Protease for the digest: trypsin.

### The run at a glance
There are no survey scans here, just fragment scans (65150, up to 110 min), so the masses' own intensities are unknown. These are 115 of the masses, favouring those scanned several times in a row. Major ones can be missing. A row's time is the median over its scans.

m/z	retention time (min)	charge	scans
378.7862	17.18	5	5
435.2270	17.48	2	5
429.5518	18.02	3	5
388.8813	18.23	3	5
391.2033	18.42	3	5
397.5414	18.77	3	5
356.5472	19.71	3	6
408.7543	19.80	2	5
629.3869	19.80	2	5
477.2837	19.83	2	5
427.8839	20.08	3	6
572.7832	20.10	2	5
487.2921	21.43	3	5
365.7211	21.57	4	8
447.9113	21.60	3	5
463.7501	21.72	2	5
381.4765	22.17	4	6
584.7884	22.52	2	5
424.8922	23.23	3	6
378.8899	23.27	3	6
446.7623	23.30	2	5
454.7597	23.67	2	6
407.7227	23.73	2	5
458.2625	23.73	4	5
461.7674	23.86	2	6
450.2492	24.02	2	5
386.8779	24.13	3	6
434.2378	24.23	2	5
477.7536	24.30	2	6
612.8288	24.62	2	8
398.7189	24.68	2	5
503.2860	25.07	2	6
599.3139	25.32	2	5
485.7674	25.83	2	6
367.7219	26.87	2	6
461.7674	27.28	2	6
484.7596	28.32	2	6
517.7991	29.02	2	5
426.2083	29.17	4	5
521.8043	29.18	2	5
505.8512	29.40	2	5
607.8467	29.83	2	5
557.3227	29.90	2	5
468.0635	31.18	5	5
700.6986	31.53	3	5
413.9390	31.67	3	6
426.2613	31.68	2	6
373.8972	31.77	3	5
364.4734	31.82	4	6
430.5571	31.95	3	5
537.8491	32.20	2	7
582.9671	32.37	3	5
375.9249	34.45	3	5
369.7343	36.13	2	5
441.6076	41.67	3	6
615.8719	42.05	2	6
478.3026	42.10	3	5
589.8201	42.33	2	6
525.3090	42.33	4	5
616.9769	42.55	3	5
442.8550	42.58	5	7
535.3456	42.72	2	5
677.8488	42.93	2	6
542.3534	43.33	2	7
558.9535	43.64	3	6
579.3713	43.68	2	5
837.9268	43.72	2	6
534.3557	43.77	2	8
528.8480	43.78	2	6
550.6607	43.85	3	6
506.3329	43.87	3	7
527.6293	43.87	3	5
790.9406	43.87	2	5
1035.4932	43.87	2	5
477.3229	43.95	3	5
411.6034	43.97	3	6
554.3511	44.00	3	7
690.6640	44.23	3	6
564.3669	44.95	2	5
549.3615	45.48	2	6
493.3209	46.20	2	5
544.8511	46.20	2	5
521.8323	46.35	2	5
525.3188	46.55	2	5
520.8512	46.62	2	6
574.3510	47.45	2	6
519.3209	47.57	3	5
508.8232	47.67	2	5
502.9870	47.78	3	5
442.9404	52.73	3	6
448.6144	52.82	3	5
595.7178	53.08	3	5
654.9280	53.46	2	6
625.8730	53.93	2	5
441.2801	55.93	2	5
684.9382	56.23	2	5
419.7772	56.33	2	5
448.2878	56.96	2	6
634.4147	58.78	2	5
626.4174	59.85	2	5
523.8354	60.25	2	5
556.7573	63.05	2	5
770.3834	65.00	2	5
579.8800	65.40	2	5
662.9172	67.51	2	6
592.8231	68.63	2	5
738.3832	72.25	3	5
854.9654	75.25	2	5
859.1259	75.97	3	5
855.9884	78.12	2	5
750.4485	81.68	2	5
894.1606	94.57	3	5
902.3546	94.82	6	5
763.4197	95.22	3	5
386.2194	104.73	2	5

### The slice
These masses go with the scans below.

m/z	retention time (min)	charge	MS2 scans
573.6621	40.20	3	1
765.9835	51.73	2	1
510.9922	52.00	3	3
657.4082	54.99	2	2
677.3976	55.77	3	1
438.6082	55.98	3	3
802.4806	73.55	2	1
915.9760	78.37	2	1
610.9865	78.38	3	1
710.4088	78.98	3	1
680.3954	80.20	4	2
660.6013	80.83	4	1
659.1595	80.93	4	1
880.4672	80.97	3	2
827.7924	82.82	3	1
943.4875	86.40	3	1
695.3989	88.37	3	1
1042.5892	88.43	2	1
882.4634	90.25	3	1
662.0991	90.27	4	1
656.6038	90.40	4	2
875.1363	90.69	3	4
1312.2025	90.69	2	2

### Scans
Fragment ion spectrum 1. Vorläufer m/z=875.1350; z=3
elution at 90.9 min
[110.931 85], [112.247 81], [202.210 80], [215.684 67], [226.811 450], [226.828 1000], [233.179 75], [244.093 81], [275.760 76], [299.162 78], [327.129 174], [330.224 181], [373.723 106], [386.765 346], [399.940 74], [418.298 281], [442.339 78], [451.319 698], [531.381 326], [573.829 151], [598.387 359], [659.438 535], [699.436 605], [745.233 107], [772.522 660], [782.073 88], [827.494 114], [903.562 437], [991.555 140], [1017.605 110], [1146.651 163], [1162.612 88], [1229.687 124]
Likeliest peptide: (tmtpro)-LIQLMNETVDGDYQTFK(tmtpro)
Reliability: 0.99
Annotated peaks:
m/z 244.09: internal NE
m/z 418.30: b1
m/z 451.32: y1
m/z 531.38: b2
m/z 598.39: y2
m/z 659.44: b3
m/z 699.44: y3
m/z 772.52: b4
m/z 827.49: y4
m/z 903.56: b5
m/z 1017.61: b6
m/z 1146.65: b7
m/z 1162.61: y7
m/z 1229.69: b8-H2O

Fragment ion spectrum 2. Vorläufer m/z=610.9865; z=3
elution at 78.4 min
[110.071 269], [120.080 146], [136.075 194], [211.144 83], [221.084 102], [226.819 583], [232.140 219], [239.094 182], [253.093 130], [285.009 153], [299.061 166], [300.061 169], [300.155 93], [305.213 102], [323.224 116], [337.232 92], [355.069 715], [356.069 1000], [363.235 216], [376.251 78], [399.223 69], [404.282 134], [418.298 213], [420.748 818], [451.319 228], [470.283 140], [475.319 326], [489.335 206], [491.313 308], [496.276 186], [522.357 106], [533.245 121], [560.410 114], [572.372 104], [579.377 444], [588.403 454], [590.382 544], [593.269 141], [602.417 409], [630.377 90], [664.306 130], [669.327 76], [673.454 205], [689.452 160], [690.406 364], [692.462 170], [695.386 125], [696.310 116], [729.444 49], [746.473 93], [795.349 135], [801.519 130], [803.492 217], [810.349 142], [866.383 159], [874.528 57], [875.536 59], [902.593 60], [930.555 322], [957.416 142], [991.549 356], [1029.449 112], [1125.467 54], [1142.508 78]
Likeliest peptide: (tmtpro)-VSVVGQFNYWDGR
Reliability: 0.99
Annotated peaks:
m/z 120.08: immonium F
m/z 136.08: immonium Y
m/z 232.14: y2
m/z 305.21: tag ion
m/z 404.28: b1
m/z 491.31: b2
m/z 533.25: y4
m/z 572.37: b3-H2O
m/z 590.38: b3
m/z 689.45: b4
m/z 696.31: y5
m/z 746.47: b5
m/z 810.35: y6
m/z 874.53: b6
m/z 875.54: b6 iso1
m/z 957.42: y7
m/z 1125.47: y9-NH3
m/z 1142.51: y9
Likely co-fragmented peptide: (tmtpro)-ALIAQEPLLGAK(tmtpro) (3+, m/z 611.39): y1 451.32, b2 489.34, y2 522.36, y3 579.38, b3 602.42, b4 673.45, y4 692.46, y6 902.59, b6 930.56

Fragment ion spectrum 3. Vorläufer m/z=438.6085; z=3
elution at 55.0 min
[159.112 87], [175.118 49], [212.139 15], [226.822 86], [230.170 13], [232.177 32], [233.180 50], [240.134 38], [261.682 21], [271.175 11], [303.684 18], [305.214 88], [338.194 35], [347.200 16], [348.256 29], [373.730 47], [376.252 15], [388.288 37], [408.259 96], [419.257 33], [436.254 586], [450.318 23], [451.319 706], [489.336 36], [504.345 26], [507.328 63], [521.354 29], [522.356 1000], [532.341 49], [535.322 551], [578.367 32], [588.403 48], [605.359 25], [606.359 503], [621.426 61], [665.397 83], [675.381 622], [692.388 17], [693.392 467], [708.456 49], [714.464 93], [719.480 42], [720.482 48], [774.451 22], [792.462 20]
Likeliest peptide: (tmtpro)-MVASVAK(tmtpro)
Reliability: 0.99
Annotated peaks:
m/z 261.68: y2²⁺
m/z 305.21: tag ion
m/z 408.26: a1
m/z 436.25: b1
m/z 451.32: y1
m/z 504.35: y2-H2O
m/z 507.33: a2
m/z 522.36: y2
m/z 535.32: b2
m/z 578.37: a3
m/z 606.36: b3
m/z 621.43: y3
m/z 665.40: a4
m/z 675.38: b4-H2O
m/z 693.39: b4
m/z 708.46: y4
m/z 774.45: b5-H2O
m/z 792.46: b5

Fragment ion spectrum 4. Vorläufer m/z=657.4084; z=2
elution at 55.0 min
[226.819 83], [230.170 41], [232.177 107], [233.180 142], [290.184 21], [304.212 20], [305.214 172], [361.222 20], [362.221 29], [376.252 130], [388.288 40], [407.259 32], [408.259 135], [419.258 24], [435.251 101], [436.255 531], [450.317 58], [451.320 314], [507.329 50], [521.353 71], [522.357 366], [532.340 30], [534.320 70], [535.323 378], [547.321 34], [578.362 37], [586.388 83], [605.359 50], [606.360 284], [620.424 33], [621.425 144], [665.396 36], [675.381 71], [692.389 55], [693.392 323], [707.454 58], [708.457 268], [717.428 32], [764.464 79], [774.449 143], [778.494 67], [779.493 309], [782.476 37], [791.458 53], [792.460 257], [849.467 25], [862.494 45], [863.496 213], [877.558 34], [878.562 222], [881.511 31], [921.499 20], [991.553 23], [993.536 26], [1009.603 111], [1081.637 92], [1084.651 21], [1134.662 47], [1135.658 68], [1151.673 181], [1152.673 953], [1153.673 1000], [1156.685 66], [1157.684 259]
Same neutral mass as scan 3, at another charge and at about the same time. Recurring here: scan 3's b2, b3, b4, b5, y1, y2, y3 and y4.
Likeliest peptide: (tmtpro)-MVASVAK(tmtpro)
Reliability: 0.99
Annotated peaks:
m/z 305.21: tag ion
m/z 408.26: a1
m/z 436.26: b1
m/z 451.32: y1
m/z 507.33: a2
m/z 522.36: y2
m/z 535.32: b2
m/z 578.36: a3
m/z 606.36: b3
m/z 621.43: y3
m/z 665.40: a4
m/z 675.38: b4-H2O
m/z 693.39: b4
m/z 708.46: y4
m/z 764.46: a5
m/z 774.45: b5-H2O
m/z 779.49: y5
m/z 792.46: b5
m/z 863.50: b6
m/z 878.56: y6

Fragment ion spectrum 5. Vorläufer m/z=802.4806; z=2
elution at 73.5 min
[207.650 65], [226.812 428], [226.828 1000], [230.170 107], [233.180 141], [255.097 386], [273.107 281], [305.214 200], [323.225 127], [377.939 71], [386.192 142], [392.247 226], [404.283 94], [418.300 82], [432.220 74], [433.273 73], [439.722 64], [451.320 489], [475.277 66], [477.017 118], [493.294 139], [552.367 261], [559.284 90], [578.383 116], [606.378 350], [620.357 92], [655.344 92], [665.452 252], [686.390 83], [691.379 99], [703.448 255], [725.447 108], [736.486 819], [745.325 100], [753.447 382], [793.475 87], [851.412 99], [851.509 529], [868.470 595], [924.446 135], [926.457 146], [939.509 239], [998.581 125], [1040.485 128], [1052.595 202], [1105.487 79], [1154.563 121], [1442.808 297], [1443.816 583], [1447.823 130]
Likeliest peptide: (tmtpro)-STLFN(deam)ALTK(tmtpro)
Reliability: 0.99
Annotated peaks:
m/z 305.21: tag ion
m/z 392.25: b1
m/z 451.32: y1
m/z 493.29: b2
m/z 552.37: y2
m/z 578.38: a3
m/z 606.38: b3
m/z 665.45: y3
m/z 725.45: a4
m/z 736.49: y4
m/z 753.45: b4
m/z 793.48: prec-H2O²⁺
m/z 851.51: y5
m/z 868.47: b5
m/z 939.51: b6
m/z 998.58: y6
m/z 1052.60: b7

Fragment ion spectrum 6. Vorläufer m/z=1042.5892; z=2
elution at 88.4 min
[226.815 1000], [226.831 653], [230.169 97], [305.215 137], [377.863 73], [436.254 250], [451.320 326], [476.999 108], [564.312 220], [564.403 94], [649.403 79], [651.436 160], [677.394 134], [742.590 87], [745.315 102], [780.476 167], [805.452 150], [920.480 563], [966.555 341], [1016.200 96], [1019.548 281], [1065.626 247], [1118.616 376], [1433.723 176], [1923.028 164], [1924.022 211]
Likeliest peptide: (tmtpro)-MQLQDVVWESLK(tmtpro)
Reliability: 0.99
Annotated peaks:
m/z 305.22: tag ion
m/z 436.25: b1
m/z 451.32: y1
m/z 564.31: b2
m/z 564.40: y2
m/z 649.40: a3
m/z 651.44: y3
m/z 677.39: b3
m/z 780.48: y4
m/z 805.45: b4
m/z 920.48: b5
m/z 966.56: y5
m/z 1019.55: b6
m/z 1065.63: y6
m/z 1118.62: b7

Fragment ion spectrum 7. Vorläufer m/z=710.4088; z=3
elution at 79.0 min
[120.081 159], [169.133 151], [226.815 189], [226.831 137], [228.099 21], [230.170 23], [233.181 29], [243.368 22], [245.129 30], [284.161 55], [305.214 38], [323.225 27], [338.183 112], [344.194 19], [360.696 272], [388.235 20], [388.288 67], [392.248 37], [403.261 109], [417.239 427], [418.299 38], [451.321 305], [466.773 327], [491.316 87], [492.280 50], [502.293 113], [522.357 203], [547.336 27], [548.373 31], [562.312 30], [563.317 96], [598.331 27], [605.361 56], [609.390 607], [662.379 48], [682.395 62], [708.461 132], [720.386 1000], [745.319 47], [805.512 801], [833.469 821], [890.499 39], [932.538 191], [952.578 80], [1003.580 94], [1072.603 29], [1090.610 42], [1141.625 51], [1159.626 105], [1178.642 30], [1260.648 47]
Likeliest peptide: (tmtpro)-SVNDLVASSFPVSAK(tmtpro)
Reliability: 0.99
Annotated peaks:
m/z 120.08: immonium F
m/z 245.13: internal FP
m/z 284.16: internal PVS
m/z 305.21: tag ion
m/z 392.25: b1
m/z 403.26: y5²⁺
m/z 451.32: y1
m/z 491.32: b2
m/z 522.36: y2
m/z 605.36: b3
m/z 609.39: y3
m/z 708.46: y4
m/z 720.39: b4
m/z 805.51: y5
m/z 833.47: b5
m/z 932.54: b6
m/z 952.58: y6
m/z 1003.58: b7
m/z 1072.60: b8-H2O
m/z 1090.61: b8
m/z 1159.63: b9-H2O

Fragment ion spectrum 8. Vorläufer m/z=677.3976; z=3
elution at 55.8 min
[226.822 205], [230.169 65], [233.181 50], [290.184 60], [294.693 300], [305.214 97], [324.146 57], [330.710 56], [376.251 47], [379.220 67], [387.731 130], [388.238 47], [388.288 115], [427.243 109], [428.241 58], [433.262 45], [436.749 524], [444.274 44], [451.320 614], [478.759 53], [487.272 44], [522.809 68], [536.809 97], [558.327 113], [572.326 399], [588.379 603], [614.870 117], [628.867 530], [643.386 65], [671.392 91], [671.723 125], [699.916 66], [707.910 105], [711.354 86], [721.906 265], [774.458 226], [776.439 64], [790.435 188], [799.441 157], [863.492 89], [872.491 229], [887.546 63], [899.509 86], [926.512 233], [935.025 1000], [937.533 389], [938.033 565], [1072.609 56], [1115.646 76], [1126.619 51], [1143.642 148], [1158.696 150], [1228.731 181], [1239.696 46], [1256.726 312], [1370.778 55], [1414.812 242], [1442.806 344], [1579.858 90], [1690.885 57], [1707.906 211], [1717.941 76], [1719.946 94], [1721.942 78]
Likeliest peptide: (tmtpro)-AQRPDTVALWHK(tmtpro)
Reliability: 0.99
Annotated peaks:
m/z 294.69: y2²⁺
m/z 305.21: tag ion
m/z 324.15: internal WH
m/z 330.71: b3²⁺
m/z 376.25: b1
m/z 379.22: y3-NH3²⁺
m/z 387.73: y3²⁺
m/z 436.75: b5²⁺
m/z 444.27: y4²⁺
m/z 451.32: y1
m/z 478.76: b6-NH3²⁺
m/z 487.27: b6²⁺
m/z 536.81: b7²⁺
m/z 572.33: b8²⁺
m/z 588.38: y2
m/z 628.87: b9²⁺
m/z 643.39: b3-NH3
m/z 671.39: prec-H2O³⁺
m/z 671.72: prec-NH3³⁺
m/z 721.91: b10²⁺
m/z 774.46: y3
m/z 790.44: b11²⁺
m/z 872.49: b5
m/z 887.55: y4
m/z 1072.61: b7
m/z 1115.65: a8
m/z 1126.62: b8-NH3
m/z 1143.64: b8
m/z 1158.70: y7
m/z 1228.73: a9
m/z 1239.70: b9-NH3
m/z 1256.73: b9
m/z 1370.78: y9
m/z 1414.81: a10
m/z 1442.81: b10
m/z 1579.86: b11

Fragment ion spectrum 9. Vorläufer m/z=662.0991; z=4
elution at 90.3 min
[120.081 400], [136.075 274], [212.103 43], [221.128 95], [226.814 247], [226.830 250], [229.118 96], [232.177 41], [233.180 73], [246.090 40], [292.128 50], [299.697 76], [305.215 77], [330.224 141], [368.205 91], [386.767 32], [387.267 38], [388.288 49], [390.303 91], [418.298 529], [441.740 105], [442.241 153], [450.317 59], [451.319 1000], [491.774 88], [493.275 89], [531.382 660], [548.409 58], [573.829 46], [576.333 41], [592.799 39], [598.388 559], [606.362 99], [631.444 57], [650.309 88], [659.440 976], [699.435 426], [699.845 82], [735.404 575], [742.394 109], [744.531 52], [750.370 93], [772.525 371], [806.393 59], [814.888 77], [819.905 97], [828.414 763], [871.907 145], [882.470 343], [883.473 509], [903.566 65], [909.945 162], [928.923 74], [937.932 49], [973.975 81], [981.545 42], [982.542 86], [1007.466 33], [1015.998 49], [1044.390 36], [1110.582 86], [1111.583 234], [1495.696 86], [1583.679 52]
Against scan 1, this peptide measures about 21.98 Da heavier. The peaks in common include scan 1's b1, b2, b3, b4, b5, y1, y2 and y3.
Likeliest peptide: (tmtpro)-LIQLMNETVDGDYQTFK(tmtpro) plus a sodium ion in place of a proton (+21.982 Da), site not determined
Reliability: 0.90
Annotated peaks:
m/z 120.08: immonium F
m/z 136.08: immonium Y
m/z 246.09: internal MN
m/z 292.13: internal YQ
m/z 299.70: y2²⁺
m/z 305.22: tag ion
m/z 390.30: a1
m/z 418.30: b1
m/z 451.32: y1
m/z 531.38: b2
m/z 598.39: y2
m/z 631.44: a3
m/z 650.31: y8²⁺
m/z 659.44: b3
m/z 699.44: y3
m/z 699.85: y9²⁺
m/z 744.53: a4
m/z 750.37: y10²⁺
m/z 772.53: b4
m/z 814.89: y11²⁺
m/z 871.91: y12²⁺
m/z 903.57: b5
m/z 928.92: y13-NH3²⁺

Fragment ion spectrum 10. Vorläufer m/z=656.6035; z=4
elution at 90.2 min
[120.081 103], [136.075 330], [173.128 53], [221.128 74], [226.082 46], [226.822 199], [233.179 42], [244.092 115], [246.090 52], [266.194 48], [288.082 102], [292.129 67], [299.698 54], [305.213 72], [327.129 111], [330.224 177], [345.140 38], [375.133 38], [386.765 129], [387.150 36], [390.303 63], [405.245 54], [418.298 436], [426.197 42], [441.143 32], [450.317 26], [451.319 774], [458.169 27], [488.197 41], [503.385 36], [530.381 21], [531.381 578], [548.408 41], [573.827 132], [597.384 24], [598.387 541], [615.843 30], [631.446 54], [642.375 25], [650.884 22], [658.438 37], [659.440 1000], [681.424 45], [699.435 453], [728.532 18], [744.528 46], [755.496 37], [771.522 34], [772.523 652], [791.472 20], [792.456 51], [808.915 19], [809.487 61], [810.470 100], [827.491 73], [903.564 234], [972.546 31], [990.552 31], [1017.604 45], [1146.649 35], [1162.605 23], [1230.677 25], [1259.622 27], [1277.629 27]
Same neutral mass as scan 1, at another charge. Shared peaks include that scan's b5, b6, b7, y1, y2, y3, y4 and y7.
Likeliest peptide: (tmtpro)-LIQLMNETVDGDYQTFK(tmtpro)
Reliability: 0.99
Annotated peaks:
m/z 120.08: immonium F
m/z 136.08: immonium Y
m/z 226.08: internal NE-H2O
m/z 244.09: internal NE
m/z 246.09: internal MN
m/z 288.08: internal DGD
m/z 292.13: internal YQ
m/z 299.70: y2²⁺
m/z 305.21: tag ion
m/z 327.13: internal NET-H2O
m/z 345.14: internal NET
m/z 375.13: internal MNE
m/z 387.15: internal VDGD
m/z 390.30: a1
m/z 405.25: y4-H2O²⁺
m/z 418.30: b1
m/z 451.32: y1
m/z 503.39: a2
m/z 531.38: b2
m/z 598.39: y2
m/z 631.45: a3
m/z 659.44: b3
m/z 681.42: y3-H2O
m/z 699.44: y3
m/z 744.53: a4
m/z 755.50: b4-NH3
m/z 772.52: b4
m/z 809.49: y4-H2O
m/z 810.47: y4-NH3
m/z 827.49: y4
m/z 903.56: b5
m/z 972.55: y5-H2O
m/z 990.55: y5
m/z 1017.60: b6
m/z 1146.65: b7
m/z 1162.61: y7
m/z 1230.68: b8-NH3
m/z 1259.62: y8-H2O
m/z 1277.63: y8

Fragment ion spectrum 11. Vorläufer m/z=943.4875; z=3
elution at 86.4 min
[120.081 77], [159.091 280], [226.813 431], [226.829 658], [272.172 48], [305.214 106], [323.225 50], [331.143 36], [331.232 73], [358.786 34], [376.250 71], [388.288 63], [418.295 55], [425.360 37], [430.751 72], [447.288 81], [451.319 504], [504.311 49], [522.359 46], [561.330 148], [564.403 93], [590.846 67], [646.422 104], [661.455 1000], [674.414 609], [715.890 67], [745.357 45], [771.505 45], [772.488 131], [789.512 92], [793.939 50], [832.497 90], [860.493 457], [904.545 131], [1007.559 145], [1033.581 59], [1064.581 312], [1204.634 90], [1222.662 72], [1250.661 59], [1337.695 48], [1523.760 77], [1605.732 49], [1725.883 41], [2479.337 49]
Likeliest peptide: (tmtpro)-AAGGLWFGWSGETGNEDQPLK(tmtpro)
Reliability: 0.99
Annotated peaks:
m/z 120.08: immonium F
m/z 159.09: immonium W
m/z 305.21: tag ion
m/z 331.23: y3²⁺
m/z 376.25: b1
m/z 447.29: b2
m/z 451.32: y1
m/z 504.31: b3
m/z 561.33: b4
m/z 564.40: y2
m/z 646.42: a5
m/z 661.46: y3
m/z 674.41: b5
m/z 771.51: y4-H2O
m/z 772.49: y4-NH3
m/z 789.51: y4
m/z 832.50: a6
m/z 860.49: b6
m/z 904.55: y5
m/z 1007.56: b7
m/z 1033.58: y6
m/z 1064.58: b8
m/z 1222.66: a9
m/z 1250.66: b9
m/z 1337.70: b10
m/z 1523.76: b12

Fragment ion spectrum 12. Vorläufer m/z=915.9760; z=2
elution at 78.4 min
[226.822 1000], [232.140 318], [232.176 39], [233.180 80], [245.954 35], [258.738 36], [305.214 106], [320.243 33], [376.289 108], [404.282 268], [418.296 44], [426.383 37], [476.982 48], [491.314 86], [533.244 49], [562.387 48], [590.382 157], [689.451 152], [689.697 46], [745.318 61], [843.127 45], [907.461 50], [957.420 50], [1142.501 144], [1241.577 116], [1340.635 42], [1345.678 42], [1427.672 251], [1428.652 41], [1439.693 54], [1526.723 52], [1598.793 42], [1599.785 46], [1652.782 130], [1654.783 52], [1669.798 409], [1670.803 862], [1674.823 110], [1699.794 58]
Same neutral mass as scan 2, in a different charge state and at about the same time. Recurring here: scan 2's b1, b2, b3, b4, y2, y4, y7 and y9.
Likeliest peptide: (tmtpro)-VSVVGQFNYWDGR
Reliability: 0.99
Annotated peaks:
m/z 232.14: y2
m/z 305.21: tag ion
m/z 376.29: a1
m/z 404.28: b1
m/z 491.31: b2
m/z 533.24: y4
m/z 562.39: a3
m/z 590.38: b3
m/z 689.45: b4
m/z 907.46: prec-NH3²⁺
m/z 957.42: y7
m/z 1142.50: y9
m/z 1241.58: y10
m/z 1340.64: y11
m/z 1427.67: y12

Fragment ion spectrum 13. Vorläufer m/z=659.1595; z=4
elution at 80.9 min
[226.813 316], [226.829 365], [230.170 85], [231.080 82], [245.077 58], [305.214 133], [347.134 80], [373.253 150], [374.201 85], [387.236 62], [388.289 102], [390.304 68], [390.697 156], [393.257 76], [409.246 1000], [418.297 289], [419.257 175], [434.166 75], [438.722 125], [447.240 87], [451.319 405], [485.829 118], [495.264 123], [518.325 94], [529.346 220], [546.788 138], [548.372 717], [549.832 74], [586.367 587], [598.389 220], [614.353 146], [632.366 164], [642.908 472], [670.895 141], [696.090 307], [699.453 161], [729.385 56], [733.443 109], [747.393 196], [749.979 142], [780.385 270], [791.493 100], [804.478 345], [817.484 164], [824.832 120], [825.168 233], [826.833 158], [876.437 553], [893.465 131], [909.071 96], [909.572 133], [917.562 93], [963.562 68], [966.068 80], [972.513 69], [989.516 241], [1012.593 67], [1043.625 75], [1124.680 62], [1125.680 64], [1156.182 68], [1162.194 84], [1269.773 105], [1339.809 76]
Likeliest peptide: (tmtpro)-RLQDPLAELVK(tmtpro)VDPK(tmtpro)
Reliability: 0.90
Annotated peaks:
m/z 305.21: tag ion
m/z 409.25: b4²⁺
m/z 451.32: y1
m/z 548.37: y2
m/z 549.83: b7²⁺
m/z 614.35: b8²⁺
m/z 670.90: b9²⁺
m/z 696.09: b13³⁺
m/z 817.48: b4
m/z 909.07: y11²⁺
m/z 909.57: y11²⁺ iso1
m/z 1043.63: b13²⁺

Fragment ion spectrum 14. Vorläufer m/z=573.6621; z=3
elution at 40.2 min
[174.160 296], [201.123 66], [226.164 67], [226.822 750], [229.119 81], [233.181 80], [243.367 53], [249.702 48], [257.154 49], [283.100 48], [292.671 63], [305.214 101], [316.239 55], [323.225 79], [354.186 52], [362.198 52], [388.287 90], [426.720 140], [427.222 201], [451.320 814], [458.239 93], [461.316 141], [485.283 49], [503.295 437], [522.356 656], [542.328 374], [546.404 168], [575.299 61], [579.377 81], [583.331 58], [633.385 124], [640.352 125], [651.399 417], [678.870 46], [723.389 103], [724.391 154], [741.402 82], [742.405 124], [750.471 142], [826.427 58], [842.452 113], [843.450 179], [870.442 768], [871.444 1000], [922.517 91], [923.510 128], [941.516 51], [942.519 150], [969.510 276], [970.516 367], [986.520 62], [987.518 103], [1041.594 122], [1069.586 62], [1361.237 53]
Likeliest peptide: RIQNAGTEVVEAK(tmtpro)
Reliability: 0.99
Annotated peaks:
m/z 226.16: y1²⁺
m/z 305.21: tag ion
m/z 362.20: b7-H2O²⁺
m/z 426.72: b8-H2O²⁺
m/z 451.32: y1
m/z 522.36: y2
m/z 583.33: b5
m/z 633.39: y3-H2O
m/z 640.35: b6
m/z 651.40: y3
m/z 723.39: b7-H2O
m/z 741.40: b7
m/z 750.47: y4
m/z 842.45: a8
m/z 870.44: b8
m/z 941.52: a9
m/z 969.51: b9

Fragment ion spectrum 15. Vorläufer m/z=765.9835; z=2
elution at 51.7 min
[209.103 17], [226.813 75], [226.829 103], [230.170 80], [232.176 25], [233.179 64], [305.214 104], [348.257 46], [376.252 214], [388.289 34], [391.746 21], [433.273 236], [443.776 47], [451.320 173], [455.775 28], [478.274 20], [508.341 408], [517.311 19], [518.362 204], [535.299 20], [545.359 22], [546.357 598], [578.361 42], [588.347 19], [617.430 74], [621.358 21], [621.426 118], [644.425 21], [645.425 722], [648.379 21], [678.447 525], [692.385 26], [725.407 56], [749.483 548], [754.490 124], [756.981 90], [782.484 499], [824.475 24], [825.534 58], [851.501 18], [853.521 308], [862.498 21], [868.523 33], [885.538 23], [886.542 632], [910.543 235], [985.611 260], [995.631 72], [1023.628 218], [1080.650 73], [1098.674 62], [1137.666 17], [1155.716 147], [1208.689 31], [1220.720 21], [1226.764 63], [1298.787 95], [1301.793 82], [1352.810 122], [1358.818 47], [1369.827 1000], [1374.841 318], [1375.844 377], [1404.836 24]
Likeliest peptide: (tmtpro)-AGIVHAGIGK(tmtpro)
Reliability: 0.99
Annotated peaks:
m/z 209.10: internal HA
m/z 305.21: tag ion
m/z 348.26: a1
m/z 376.25: b1
m/z 391.75: b5²⁺
m/z 433.27: b2
m/z 443.78: y6²⁺
m/z 451.32: y1
m/z 455.78: b7²⁺
m/z 508.34: y2
m/z 518.36: a3
m/z 546.36: b3
m/z 578.36: y9²⁺
m/z 617.43: a4
m/z 621.43: y3
m/z 645.43: b4
m/z 678.45: y4
m/z 749.48: y5
m/z 754.49: a5
m/z 756.98: prec-H2O²⁺
m/z 782.48: b5
m/z 853.52: b6
m/z 886.54: y6
m/z 910.54: b7
m/z 985.61: y7
m/z 995.63: a8
m/z 1023.63: b8
m/z 1080.65: b9
m/z 1155.72: y9

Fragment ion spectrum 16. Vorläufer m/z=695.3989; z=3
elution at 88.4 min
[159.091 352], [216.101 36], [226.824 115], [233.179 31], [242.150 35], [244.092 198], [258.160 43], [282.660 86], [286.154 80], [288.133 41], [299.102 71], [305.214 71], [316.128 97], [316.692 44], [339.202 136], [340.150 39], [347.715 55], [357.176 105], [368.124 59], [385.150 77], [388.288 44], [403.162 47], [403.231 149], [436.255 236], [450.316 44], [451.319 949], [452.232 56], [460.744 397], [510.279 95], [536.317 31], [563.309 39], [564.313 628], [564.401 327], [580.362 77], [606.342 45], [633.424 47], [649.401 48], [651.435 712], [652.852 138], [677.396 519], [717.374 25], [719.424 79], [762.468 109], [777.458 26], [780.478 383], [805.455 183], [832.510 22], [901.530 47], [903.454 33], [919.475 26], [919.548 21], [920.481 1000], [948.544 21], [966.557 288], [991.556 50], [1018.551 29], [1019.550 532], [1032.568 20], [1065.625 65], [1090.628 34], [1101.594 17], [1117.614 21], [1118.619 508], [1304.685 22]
The same neutral mass as scan 6, in a different charge state and at about the same time. The peaks in common include scan 6's b6, b7, y1, y2, y3, y4, y5 and y6.
Likeliest peptide: (tmtpro)-MQLQDVVWESLK(tmtpro)
Reliability: 0.90
Annotated peaks:
m/z 159.09: immonium W
m/z 242.15: internal QL
m/z 244.09: internal QD
m/z 258.16: internal VW-CO
m/z 286.15: internal VW
m/z 288.13: internal WE-CO
m/z 305.21: tag ion
m/z 316.13: internal WE
m/z 357.18: internal LQD
m/z 385.15: internal WES-H2O
m/z 403.16: internal WES
m/z 436.26: b1
m/z 451.32: y1
m/z 536.32: a2
m/z 564.31: b2
m/z 564.40: y2
m/z 633.42: y3-H2O
m/z 649.40: a3
m/z 651.44: y3
m/z 677.40: b3
m/z 762.47: y4-H2O
m/z 777.46: a4
m/z 780.48: y4
m/z 805.46: b4
m/z 903.45: b5-NH3
m/z 920.48: b5
m/z 948.54: y5-H2O
m/z 966.56: y5
m/z 991.56: a6
m/z 1019.55: b6
m/z 1065.63: y6
m/z 1090.63: a7
m/z 1101.59: b7-NH3
m/z 1118.62: b7

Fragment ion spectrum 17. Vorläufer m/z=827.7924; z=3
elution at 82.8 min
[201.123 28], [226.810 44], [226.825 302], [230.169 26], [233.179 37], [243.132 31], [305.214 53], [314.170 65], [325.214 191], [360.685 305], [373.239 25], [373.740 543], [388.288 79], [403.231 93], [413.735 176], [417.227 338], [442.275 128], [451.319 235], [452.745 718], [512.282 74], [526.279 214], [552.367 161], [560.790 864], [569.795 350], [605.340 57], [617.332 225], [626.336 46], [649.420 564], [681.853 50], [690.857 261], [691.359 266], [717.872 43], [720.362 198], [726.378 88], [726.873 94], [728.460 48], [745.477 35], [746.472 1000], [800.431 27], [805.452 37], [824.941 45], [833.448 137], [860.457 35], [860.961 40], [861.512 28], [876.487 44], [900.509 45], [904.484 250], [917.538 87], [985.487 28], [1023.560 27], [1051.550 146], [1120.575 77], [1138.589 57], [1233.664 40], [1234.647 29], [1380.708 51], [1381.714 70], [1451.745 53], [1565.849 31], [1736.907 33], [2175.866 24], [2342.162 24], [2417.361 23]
Likeliest peptide: (tmtpro)-HYDLAFSLEALGNPPTK(tmtpro)
Reliability: 0.99
Annotated peaks:
m/z 201.12: internal SL
m/z 243.13: internal LE
m/z 305.21: tag ion
m/z 314.17: internal LEA
m/z 325.21: y3²⁺
m/z 360.69: b3²⁺
m/z 373.74: y4²⁺
m/z 417.23: b4²⁺
m/z 442.28: b1
m/z 451.32: y1
m/z 452.75: b5²⁺
m/z 526.28: b6²⁺
m/z 552.37: y2
m/z 560.79: b7-H2O²⁺
m/z 569.80: b7²⁺
m/z 605.34: b2
m/z 617.33: b8-H2O²⁺
m/z 626.34: b8²⁺
m/z 649.42: y3
m/z 681.85: b9-H2O²⁺
m/z 690.86: b9²⁺
m/z 691.36: b9²⁺ iso1
m/z 720.36: b3
m/z 726.38: b10²⁺
m/z 726.87: b10²⁺ iso1
m/z 728.46: y4-H2O
m/z 746.47: y4
m/z 805.45: a4
m/z 833.45: b4
m/z 876.49: a5
m/z 900.51: y6-NH3
m/z 904.48: b5
m/z 917.54: y6
m/z 1023.56: a6
m/z 1051.55: b6
m/z 1120.58: b7-H2O
m/z 1138.59: b7
m/z 1233.66: b8-H2O
m/z 1380.71: b9
m/z 1381.71: b9 iso1
m/z 1451.75: b10

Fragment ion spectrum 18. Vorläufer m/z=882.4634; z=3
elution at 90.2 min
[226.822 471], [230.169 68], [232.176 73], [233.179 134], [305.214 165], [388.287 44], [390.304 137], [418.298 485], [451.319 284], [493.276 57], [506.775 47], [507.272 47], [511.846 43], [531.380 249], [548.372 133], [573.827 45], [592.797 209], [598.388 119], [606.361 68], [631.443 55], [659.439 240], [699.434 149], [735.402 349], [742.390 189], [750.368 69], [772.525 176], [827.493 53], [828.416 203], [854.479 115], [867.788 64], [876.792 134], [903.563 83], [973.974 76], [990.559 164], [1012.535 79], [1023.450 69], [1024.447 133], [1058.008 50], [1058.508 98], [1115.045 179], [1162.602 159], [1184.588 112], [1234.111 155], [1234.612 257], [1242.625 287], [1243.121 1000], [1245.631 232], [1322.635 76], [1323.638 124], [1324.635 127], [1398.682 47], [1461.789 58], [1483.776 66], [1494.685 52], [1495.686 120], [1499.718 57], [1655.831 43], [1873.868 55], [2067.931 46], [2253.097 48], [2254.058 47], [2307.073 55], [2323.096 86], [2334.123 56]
The same neutral mass as scan 9, at another charge and at about the same time. Shared peaks include that scan's b2, b3, b4, b5, y1, y2, y3 and y10²⁺.
Likeliest peptide: (tmtpro)-LIQLMNETVDGDYQTFK(tmtpro) plus a sodium ion in place of a proton (+21.982 Da), site not determined
Reliability: 0.90
Annotated peaks:
m/z 305.21: tag ion
m/z 390.30: a1
m/z 418.30: b1
m/z 451.32: y1
m/z 531.38: b2
m/z 598.39: y2
m/z 631.44: a3
m/z 659.44: b3
m/z 699.43: y3
m/z 750.37: y10²⁺
m/z 772.53: b4
m/z 827.49: y4
m/z 876.79: prec-NH3³⁺
m/z 903.56: b5
m/z 990.56: y5
m/z 1058.01: y15²⁺
m/z 1058.51: y15²⁺ iso1
m/z 1162.60: y7
m/z 1398.68: y9
m/z 1483.78: b10
m/z 1499.72: y10
m/z 1655.83: b12
m/z 1873.87: y13

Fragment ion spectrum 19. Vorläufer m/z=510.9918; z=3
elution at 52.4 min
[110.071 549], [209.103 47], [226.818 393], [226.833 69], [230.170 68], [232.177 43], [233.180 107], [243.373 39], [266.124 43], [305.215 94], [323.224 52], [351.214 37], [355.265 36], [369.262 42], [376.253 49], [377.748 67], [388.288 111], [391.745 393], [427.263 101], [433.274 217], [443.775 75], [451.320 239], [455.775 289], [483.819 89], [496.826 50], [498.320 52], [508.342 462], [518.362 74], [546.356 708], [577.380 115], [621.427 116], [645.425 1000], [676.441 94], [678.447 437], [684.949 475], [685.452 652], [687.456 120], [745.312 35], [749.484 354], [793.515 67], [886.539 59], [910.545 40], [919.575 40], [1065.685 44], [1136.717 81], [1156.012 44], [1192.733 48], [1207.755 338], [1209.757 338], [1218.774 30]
The same neutral mass as scan 15, in a different charge state. Recurring here: that scan's b7²⁺, y1, y2, y3, y4, y5, y6 and y6²⁺.
Likeliest peptide: (tmtpro)-AGIVHAGIGK(tmtpro)
Reliability: 0.99
Annotated peaks:
m/z 110.07: immonium H
m/z 209.10: internal HA
m/z 266.12: internal HAG
m/z 305.22: tag ion
m/z 376.25: b1
m/z 391.75: b5²⁺
m/z 427.26: b6²⁺
m/z 433.27: b2
m/z 443.78: y6²⁺
m/z 451.32: y1
m/z 455.78: b7²⁺
m/z 508.34: y2
m/z 518.36: a3
m/z 546.36: b3
m/z 621.43: y3
m/z 645.43: b4
m/z 678.45: y4
m/z 749.48: y5
m/z 886.54: y6
m/z 910.55: b7

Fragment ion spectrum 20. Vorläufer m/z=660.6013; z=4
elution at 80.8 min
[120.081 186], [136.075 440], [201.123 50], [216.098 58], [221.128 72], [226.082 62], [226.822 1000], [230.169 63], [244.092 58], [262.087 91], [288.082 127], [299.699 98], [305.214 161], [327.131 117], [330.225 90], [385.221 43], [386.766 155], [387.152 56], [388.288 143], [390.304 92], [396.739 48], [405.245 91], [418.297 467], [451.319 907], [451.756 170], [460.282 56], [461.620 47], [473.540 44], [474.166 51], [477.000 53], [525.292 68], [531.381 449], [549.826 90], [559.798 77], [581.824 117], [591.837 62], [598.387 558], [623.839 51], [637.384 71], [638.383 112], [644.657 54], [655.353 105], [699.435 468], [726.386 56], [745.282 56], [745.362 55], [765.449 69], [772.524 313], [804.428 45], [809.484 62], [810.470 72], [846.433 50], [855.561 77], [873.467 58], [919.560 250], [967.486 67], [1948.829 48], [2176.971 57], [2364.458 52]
Relative to scan 10, the neutral mass is about 15.99 Da heavier. Shared peaks include scan 10's b1, b2, b4, y1, y2, y2²⁺ and y3. Shifted by that mass: scan 10's b5 to 919.56.
Likeliest peptide: (tmtpro)-LIQLM(ox)NETVDGDYQTFK(tmtpro)
Reliability: 0.90
Annotated peaks:
m/z 120.08: immonium F
m/z 136.08: immonium Y
m/z 201.12: internal TV
m/z 216.10: internal NE-CO
m/z 226.08: internal NE-H2O
m/z 244.09: internal NE
m/z 262.09: internal M(ox)N
m/z 288.08: internal DGD
m/z 299.70: y2²⁺
m/z 305.21: tag ion
m/z 387.15: internal VDGD
m/z 390.30: a1
m/z 405.25: y4-H2O²⁺
m/z 418.30: b1
m/z 451.32: y1
m/z 531.38: b2
m/z 598.39: y2
m/z 699.44: y3
m/z 772.52: b4
m/z 809.48: y4-H2O
m/z 810.47: y4-NH3
m/z 855.56: b5-CH4SO
m/z 919.56: b5

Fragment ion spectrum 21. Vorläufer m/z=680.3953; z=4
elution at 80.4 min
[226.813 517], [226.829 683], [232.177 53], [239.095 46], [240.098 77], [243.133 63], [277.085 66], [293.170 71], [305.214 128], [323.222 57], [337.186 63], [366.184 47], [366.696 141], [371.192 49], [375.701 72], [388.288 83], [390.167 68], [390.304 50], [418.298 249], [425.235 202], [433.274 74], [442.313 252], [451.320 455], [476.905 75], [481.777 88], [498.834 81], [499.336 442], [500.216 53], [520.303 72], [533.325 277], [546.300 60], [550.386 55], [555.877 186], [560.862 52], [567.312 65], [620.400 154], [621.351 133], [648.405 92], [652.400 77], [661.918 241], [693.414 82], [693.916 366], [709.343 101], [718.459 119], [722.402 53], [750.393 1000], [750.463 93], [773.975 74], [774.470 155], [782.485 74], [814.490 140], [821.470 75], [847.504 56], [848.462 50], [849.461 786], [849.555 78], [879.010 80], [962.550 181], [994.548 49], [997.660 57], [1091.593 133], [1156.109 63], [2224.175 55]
Likeliest peptide: (tmtpro)-GASTEVLEQIM(ox)ELNK(tmtpro)K(tmtpro)
Reliability: 0.99
Annotated peaks:
m/z 243.13: internal LE
m/z 277.09: internal M(ox)E
m/z 305.21: tag ion
m/z 371.19: internal LEQ
m/z 390.17: internal IM(ox)E
m/z 433.27: b2
m/z 442.31: y2²⁺
m/z 451.32: y1
m/z 499.34: y3²⁺
m/z 520.30: b3
m/z 555.88: y4²⁺
m/z 620.40: y5²⁺
m/z 621.35: b4
m/z 661.92: y6-CH4SO²⁺
m/z 693.92: y6²⁺
m/z 718.46: y7-CH4SO²⁺
m/z 722.40: a5
m/z 750.39: b5
m/z 750.46: y7²⁺
m/z 782.49: y8-CH4SO²⁺
m/z 814.49: y8²⁺
m/z 821.47: a6
m/z 849.46: b6
m/z 879.01: y9²⁺
m/z 962.55: b7
m/z 997.66: y3
m/z 1091.59: b8

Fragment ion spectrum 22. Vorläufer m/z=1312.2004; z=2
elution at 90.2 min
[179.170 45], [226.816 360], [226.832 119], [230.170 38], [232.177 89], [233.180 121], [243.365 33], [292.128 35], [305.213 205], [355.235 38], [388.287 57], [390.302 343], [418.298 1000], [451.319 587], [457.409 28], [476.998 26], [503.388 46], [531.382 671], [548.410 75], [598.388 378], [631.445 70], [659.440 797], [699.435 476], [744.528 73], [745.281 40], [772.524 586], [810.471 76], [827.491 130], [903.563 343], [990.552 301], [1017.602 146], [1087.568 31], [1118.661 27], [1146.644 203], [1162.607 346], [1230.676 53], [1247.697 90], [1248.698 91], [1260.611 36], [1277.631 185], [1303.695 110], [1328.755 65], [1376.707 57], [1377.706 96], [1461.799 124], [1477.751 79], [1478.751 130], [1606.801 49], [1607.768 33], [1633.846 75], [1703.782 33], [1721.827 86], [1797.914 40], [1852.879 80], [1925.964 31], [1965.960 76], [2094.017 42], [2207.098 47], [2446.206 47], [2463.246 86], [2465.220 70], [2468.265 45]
Same neutral mass as scan 10, at another charge and at about the same time. The peaks in common include scan 10's b7, y1, y2, y3, y4, y5, y7 and y8.
Likeliest peptide: (tmtpro)-LIQLMNETVDGDYQTFK(tmtpro)
Reliability: 0.99
Annotated peaks:
m/z 292.13: internal YQ
m/z 305.21: tag ion
m/z 355.24: internal IQL
m/z 390.30: a1
m/z 418.30: b1
m/z 451.32: y1
m/z 503.39: a2
m/z 531.38: b2
m/z 598.39: y2
m/z 631.45: a3
m/z 659.44: b3
m/z 699.44: y3
m/z 744.53: a4
m/z 772.52: b4
m/z 810.47: y4-NH3
m/z 827.49: y4
m/z 903.56: b5
m/z 990.55: y5
m/z 1017.60: b6
m/z 1087.57: y6-H2O
m/z 1118.66: a7
m/z 1146.64: b7
m/z 1162.61: y7
m/z 1230.68: b8-NH3
m/z 1247.70: b8
m/z 1248.70: b8 iso1
m/z 1260.61: y8-NH3
m/z 1277.63: y8
m/z 1303.70: prec-NH3²⁺
m/z 1328.76: b9-H2O
m/z 1376.71: y9
m/z 1377.71: y9 iso1
m/z 1461.80: b10
m/z 1477.75: y10
m/z 1478.75: y10 iso1
m/z 1606.80: y11
m/z 1633.85: b12

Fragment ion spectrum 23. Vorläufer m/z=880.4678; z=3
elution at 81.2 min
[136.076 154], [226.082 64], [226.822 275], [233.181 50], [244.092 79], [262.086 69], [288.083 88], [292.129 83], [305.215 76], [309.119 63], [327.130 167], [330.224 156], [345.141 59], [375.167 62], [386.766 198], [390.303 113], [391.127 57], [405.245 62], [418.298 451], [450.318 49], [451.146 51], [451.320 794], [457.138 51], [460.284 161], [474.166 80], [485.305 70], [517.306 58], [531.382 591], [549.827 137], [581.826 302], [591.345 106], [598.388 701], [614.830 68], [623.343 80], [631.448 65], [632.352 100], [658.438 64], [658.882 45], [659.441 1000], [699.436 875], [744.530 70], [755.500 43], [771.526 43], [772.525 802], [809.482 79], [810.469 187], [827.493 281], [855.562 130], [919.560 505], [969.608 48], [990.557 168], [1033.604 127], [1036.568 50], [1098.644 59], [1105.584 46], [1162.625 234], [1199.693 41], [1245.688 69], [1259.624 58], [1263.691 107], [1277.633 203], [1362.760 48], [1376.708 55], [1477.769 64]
Same neutral mass as scan 20, at another charge and at about the same time. The peaks in common include that scan's b1, b2, b4, b5, y1, y2 and y3.
Likeliest peptide: (tmtpro)-LIQLM(ox)NETVDGDYQTFK(tmtpro)
Reliability: 0.99
Annotated peaks:
m/z 136.08: immonium Y
m/z 226.08: internal NE-H2O
m/z 244.09: internal NE
m/z 262.09: internal M(ox)N
m/z 288.08: internal DGD
m/z 292.13: internal YQ
m/z 305.22: tag ion
m/z 327.13: internal NET-H2O
m/z 345.14: internal NET
m/z 375.17: internal LM(ox)N
m/z 390.30: a1
m/z 391.13: internal M(ox)NE
m/z 405.25: y4-H2O²⁺
m/z 418.30: b1
m/z 451.15: internal DGDY
m/z 451.32: y1
m/z 531.38: b2
m/z 598.39: y2
m/z 631.45: a3
m/z 659.44: b3
m/z 699.44: y3
m/z 744.53: a4
m/z 755.50: b4-NH3
m/z 772.53: b4
m/z 809.48: y4-H2O
m/z 810.47: y4-NH3
m/z 827.49: y4
m/z 855.56: b5-CH4SO
m/z 919.56: b5
m/z 969.61: b6-CH4SO
m/z 990.56: y5
m/z 1033.60: b6
m/z 1098.64: b7-CH4SO
m/z 1105.58: y6
m/z 1199.69: b8-CH4SO
m/z 1245.69: b8-H2O
m/z 1259.62: y8-H2O
m/z 1263.69: b8
m/z 1277.63: y8
m/z 1362.76: b9
m/z 1376.71: y9

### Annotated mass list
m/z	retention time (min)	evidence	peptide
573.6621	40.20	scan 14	RIQNAGTEVVEAK(tmtpro)
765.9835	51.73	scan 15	(tmtpro)-AGIVHAGIGK(tmtpro)
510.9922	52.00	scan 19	(tmtpro)-AGIVHAGIGK(tmtpro)
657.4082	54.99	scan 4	(tmtpro)-MVASVAK(tmtpro)
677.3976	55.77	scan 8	(tmtpro)-AQRPDTVALWHK(tmtpro)
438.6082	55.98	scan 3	(tmtpro)-MVASVAK(tmtpro)
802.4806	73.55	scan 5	(tmtpro)-STLFN(deam)ALTK(tmtpro)
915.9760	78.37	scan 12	(tmtpro)-VSVVGQFNYWDGR
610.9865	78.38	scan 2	(tmtpro)-VSVVGQFNYWDGR
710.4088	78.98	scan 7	(tmtpro)-SVNDLVASSFPVSAK(tmtpro)
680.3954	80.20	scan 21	(tmtpro)-GASTEVLEQIM(ox)ELNK(tmtpro)K(tmtpro)
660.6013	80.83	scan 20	(tmtpro)-LIQLM(ox)NETVDGDYQTFK(tmtpro)
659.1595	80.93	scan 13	(tmtpro)-RLQDPLAELVK(tmtpro)VDPK(tmtpro)
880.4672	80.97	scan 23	(tmtpro)-LIQLM(ox)NETVDGDYQTFK(tmtpro)
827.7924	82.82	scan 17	(tmtpro)-HYDLAFSLEALGNPPTK(tmtpro)
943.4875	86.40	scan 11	(tmtpro)-AAGGLWFGWSGETGNEDQPLK(tmtpro)
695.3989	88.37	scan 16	(tmtpro)-MQLQDVVWESLK(tmtpro)
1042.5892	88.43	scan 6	(tmtpro)-MQLQDVVWESLK(tmtpro)
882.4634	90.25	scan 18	(tmtpro)-LIQLMNETVDGDYQTFK(tmtpro) with a sodium ion in place of a proton (+21.982 Da); the site is not settled
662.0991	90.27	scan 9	(tmtpro)-LIQLMNETVDGDYQTFK(tmtpro) plus a sodium ion in place of a proton (+21.982 Da), site not determined
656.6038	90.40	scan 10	(tmtpro)-LIQLMNETVDGDYQTFK(tmtpro)
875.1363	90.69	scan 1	(tmtpro)-LIQLMNETVDGDYQTFK(tmtpro)
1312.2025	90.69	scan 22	(tmtpro)-LIQLMNETVDGDYQTFK(tmtpro)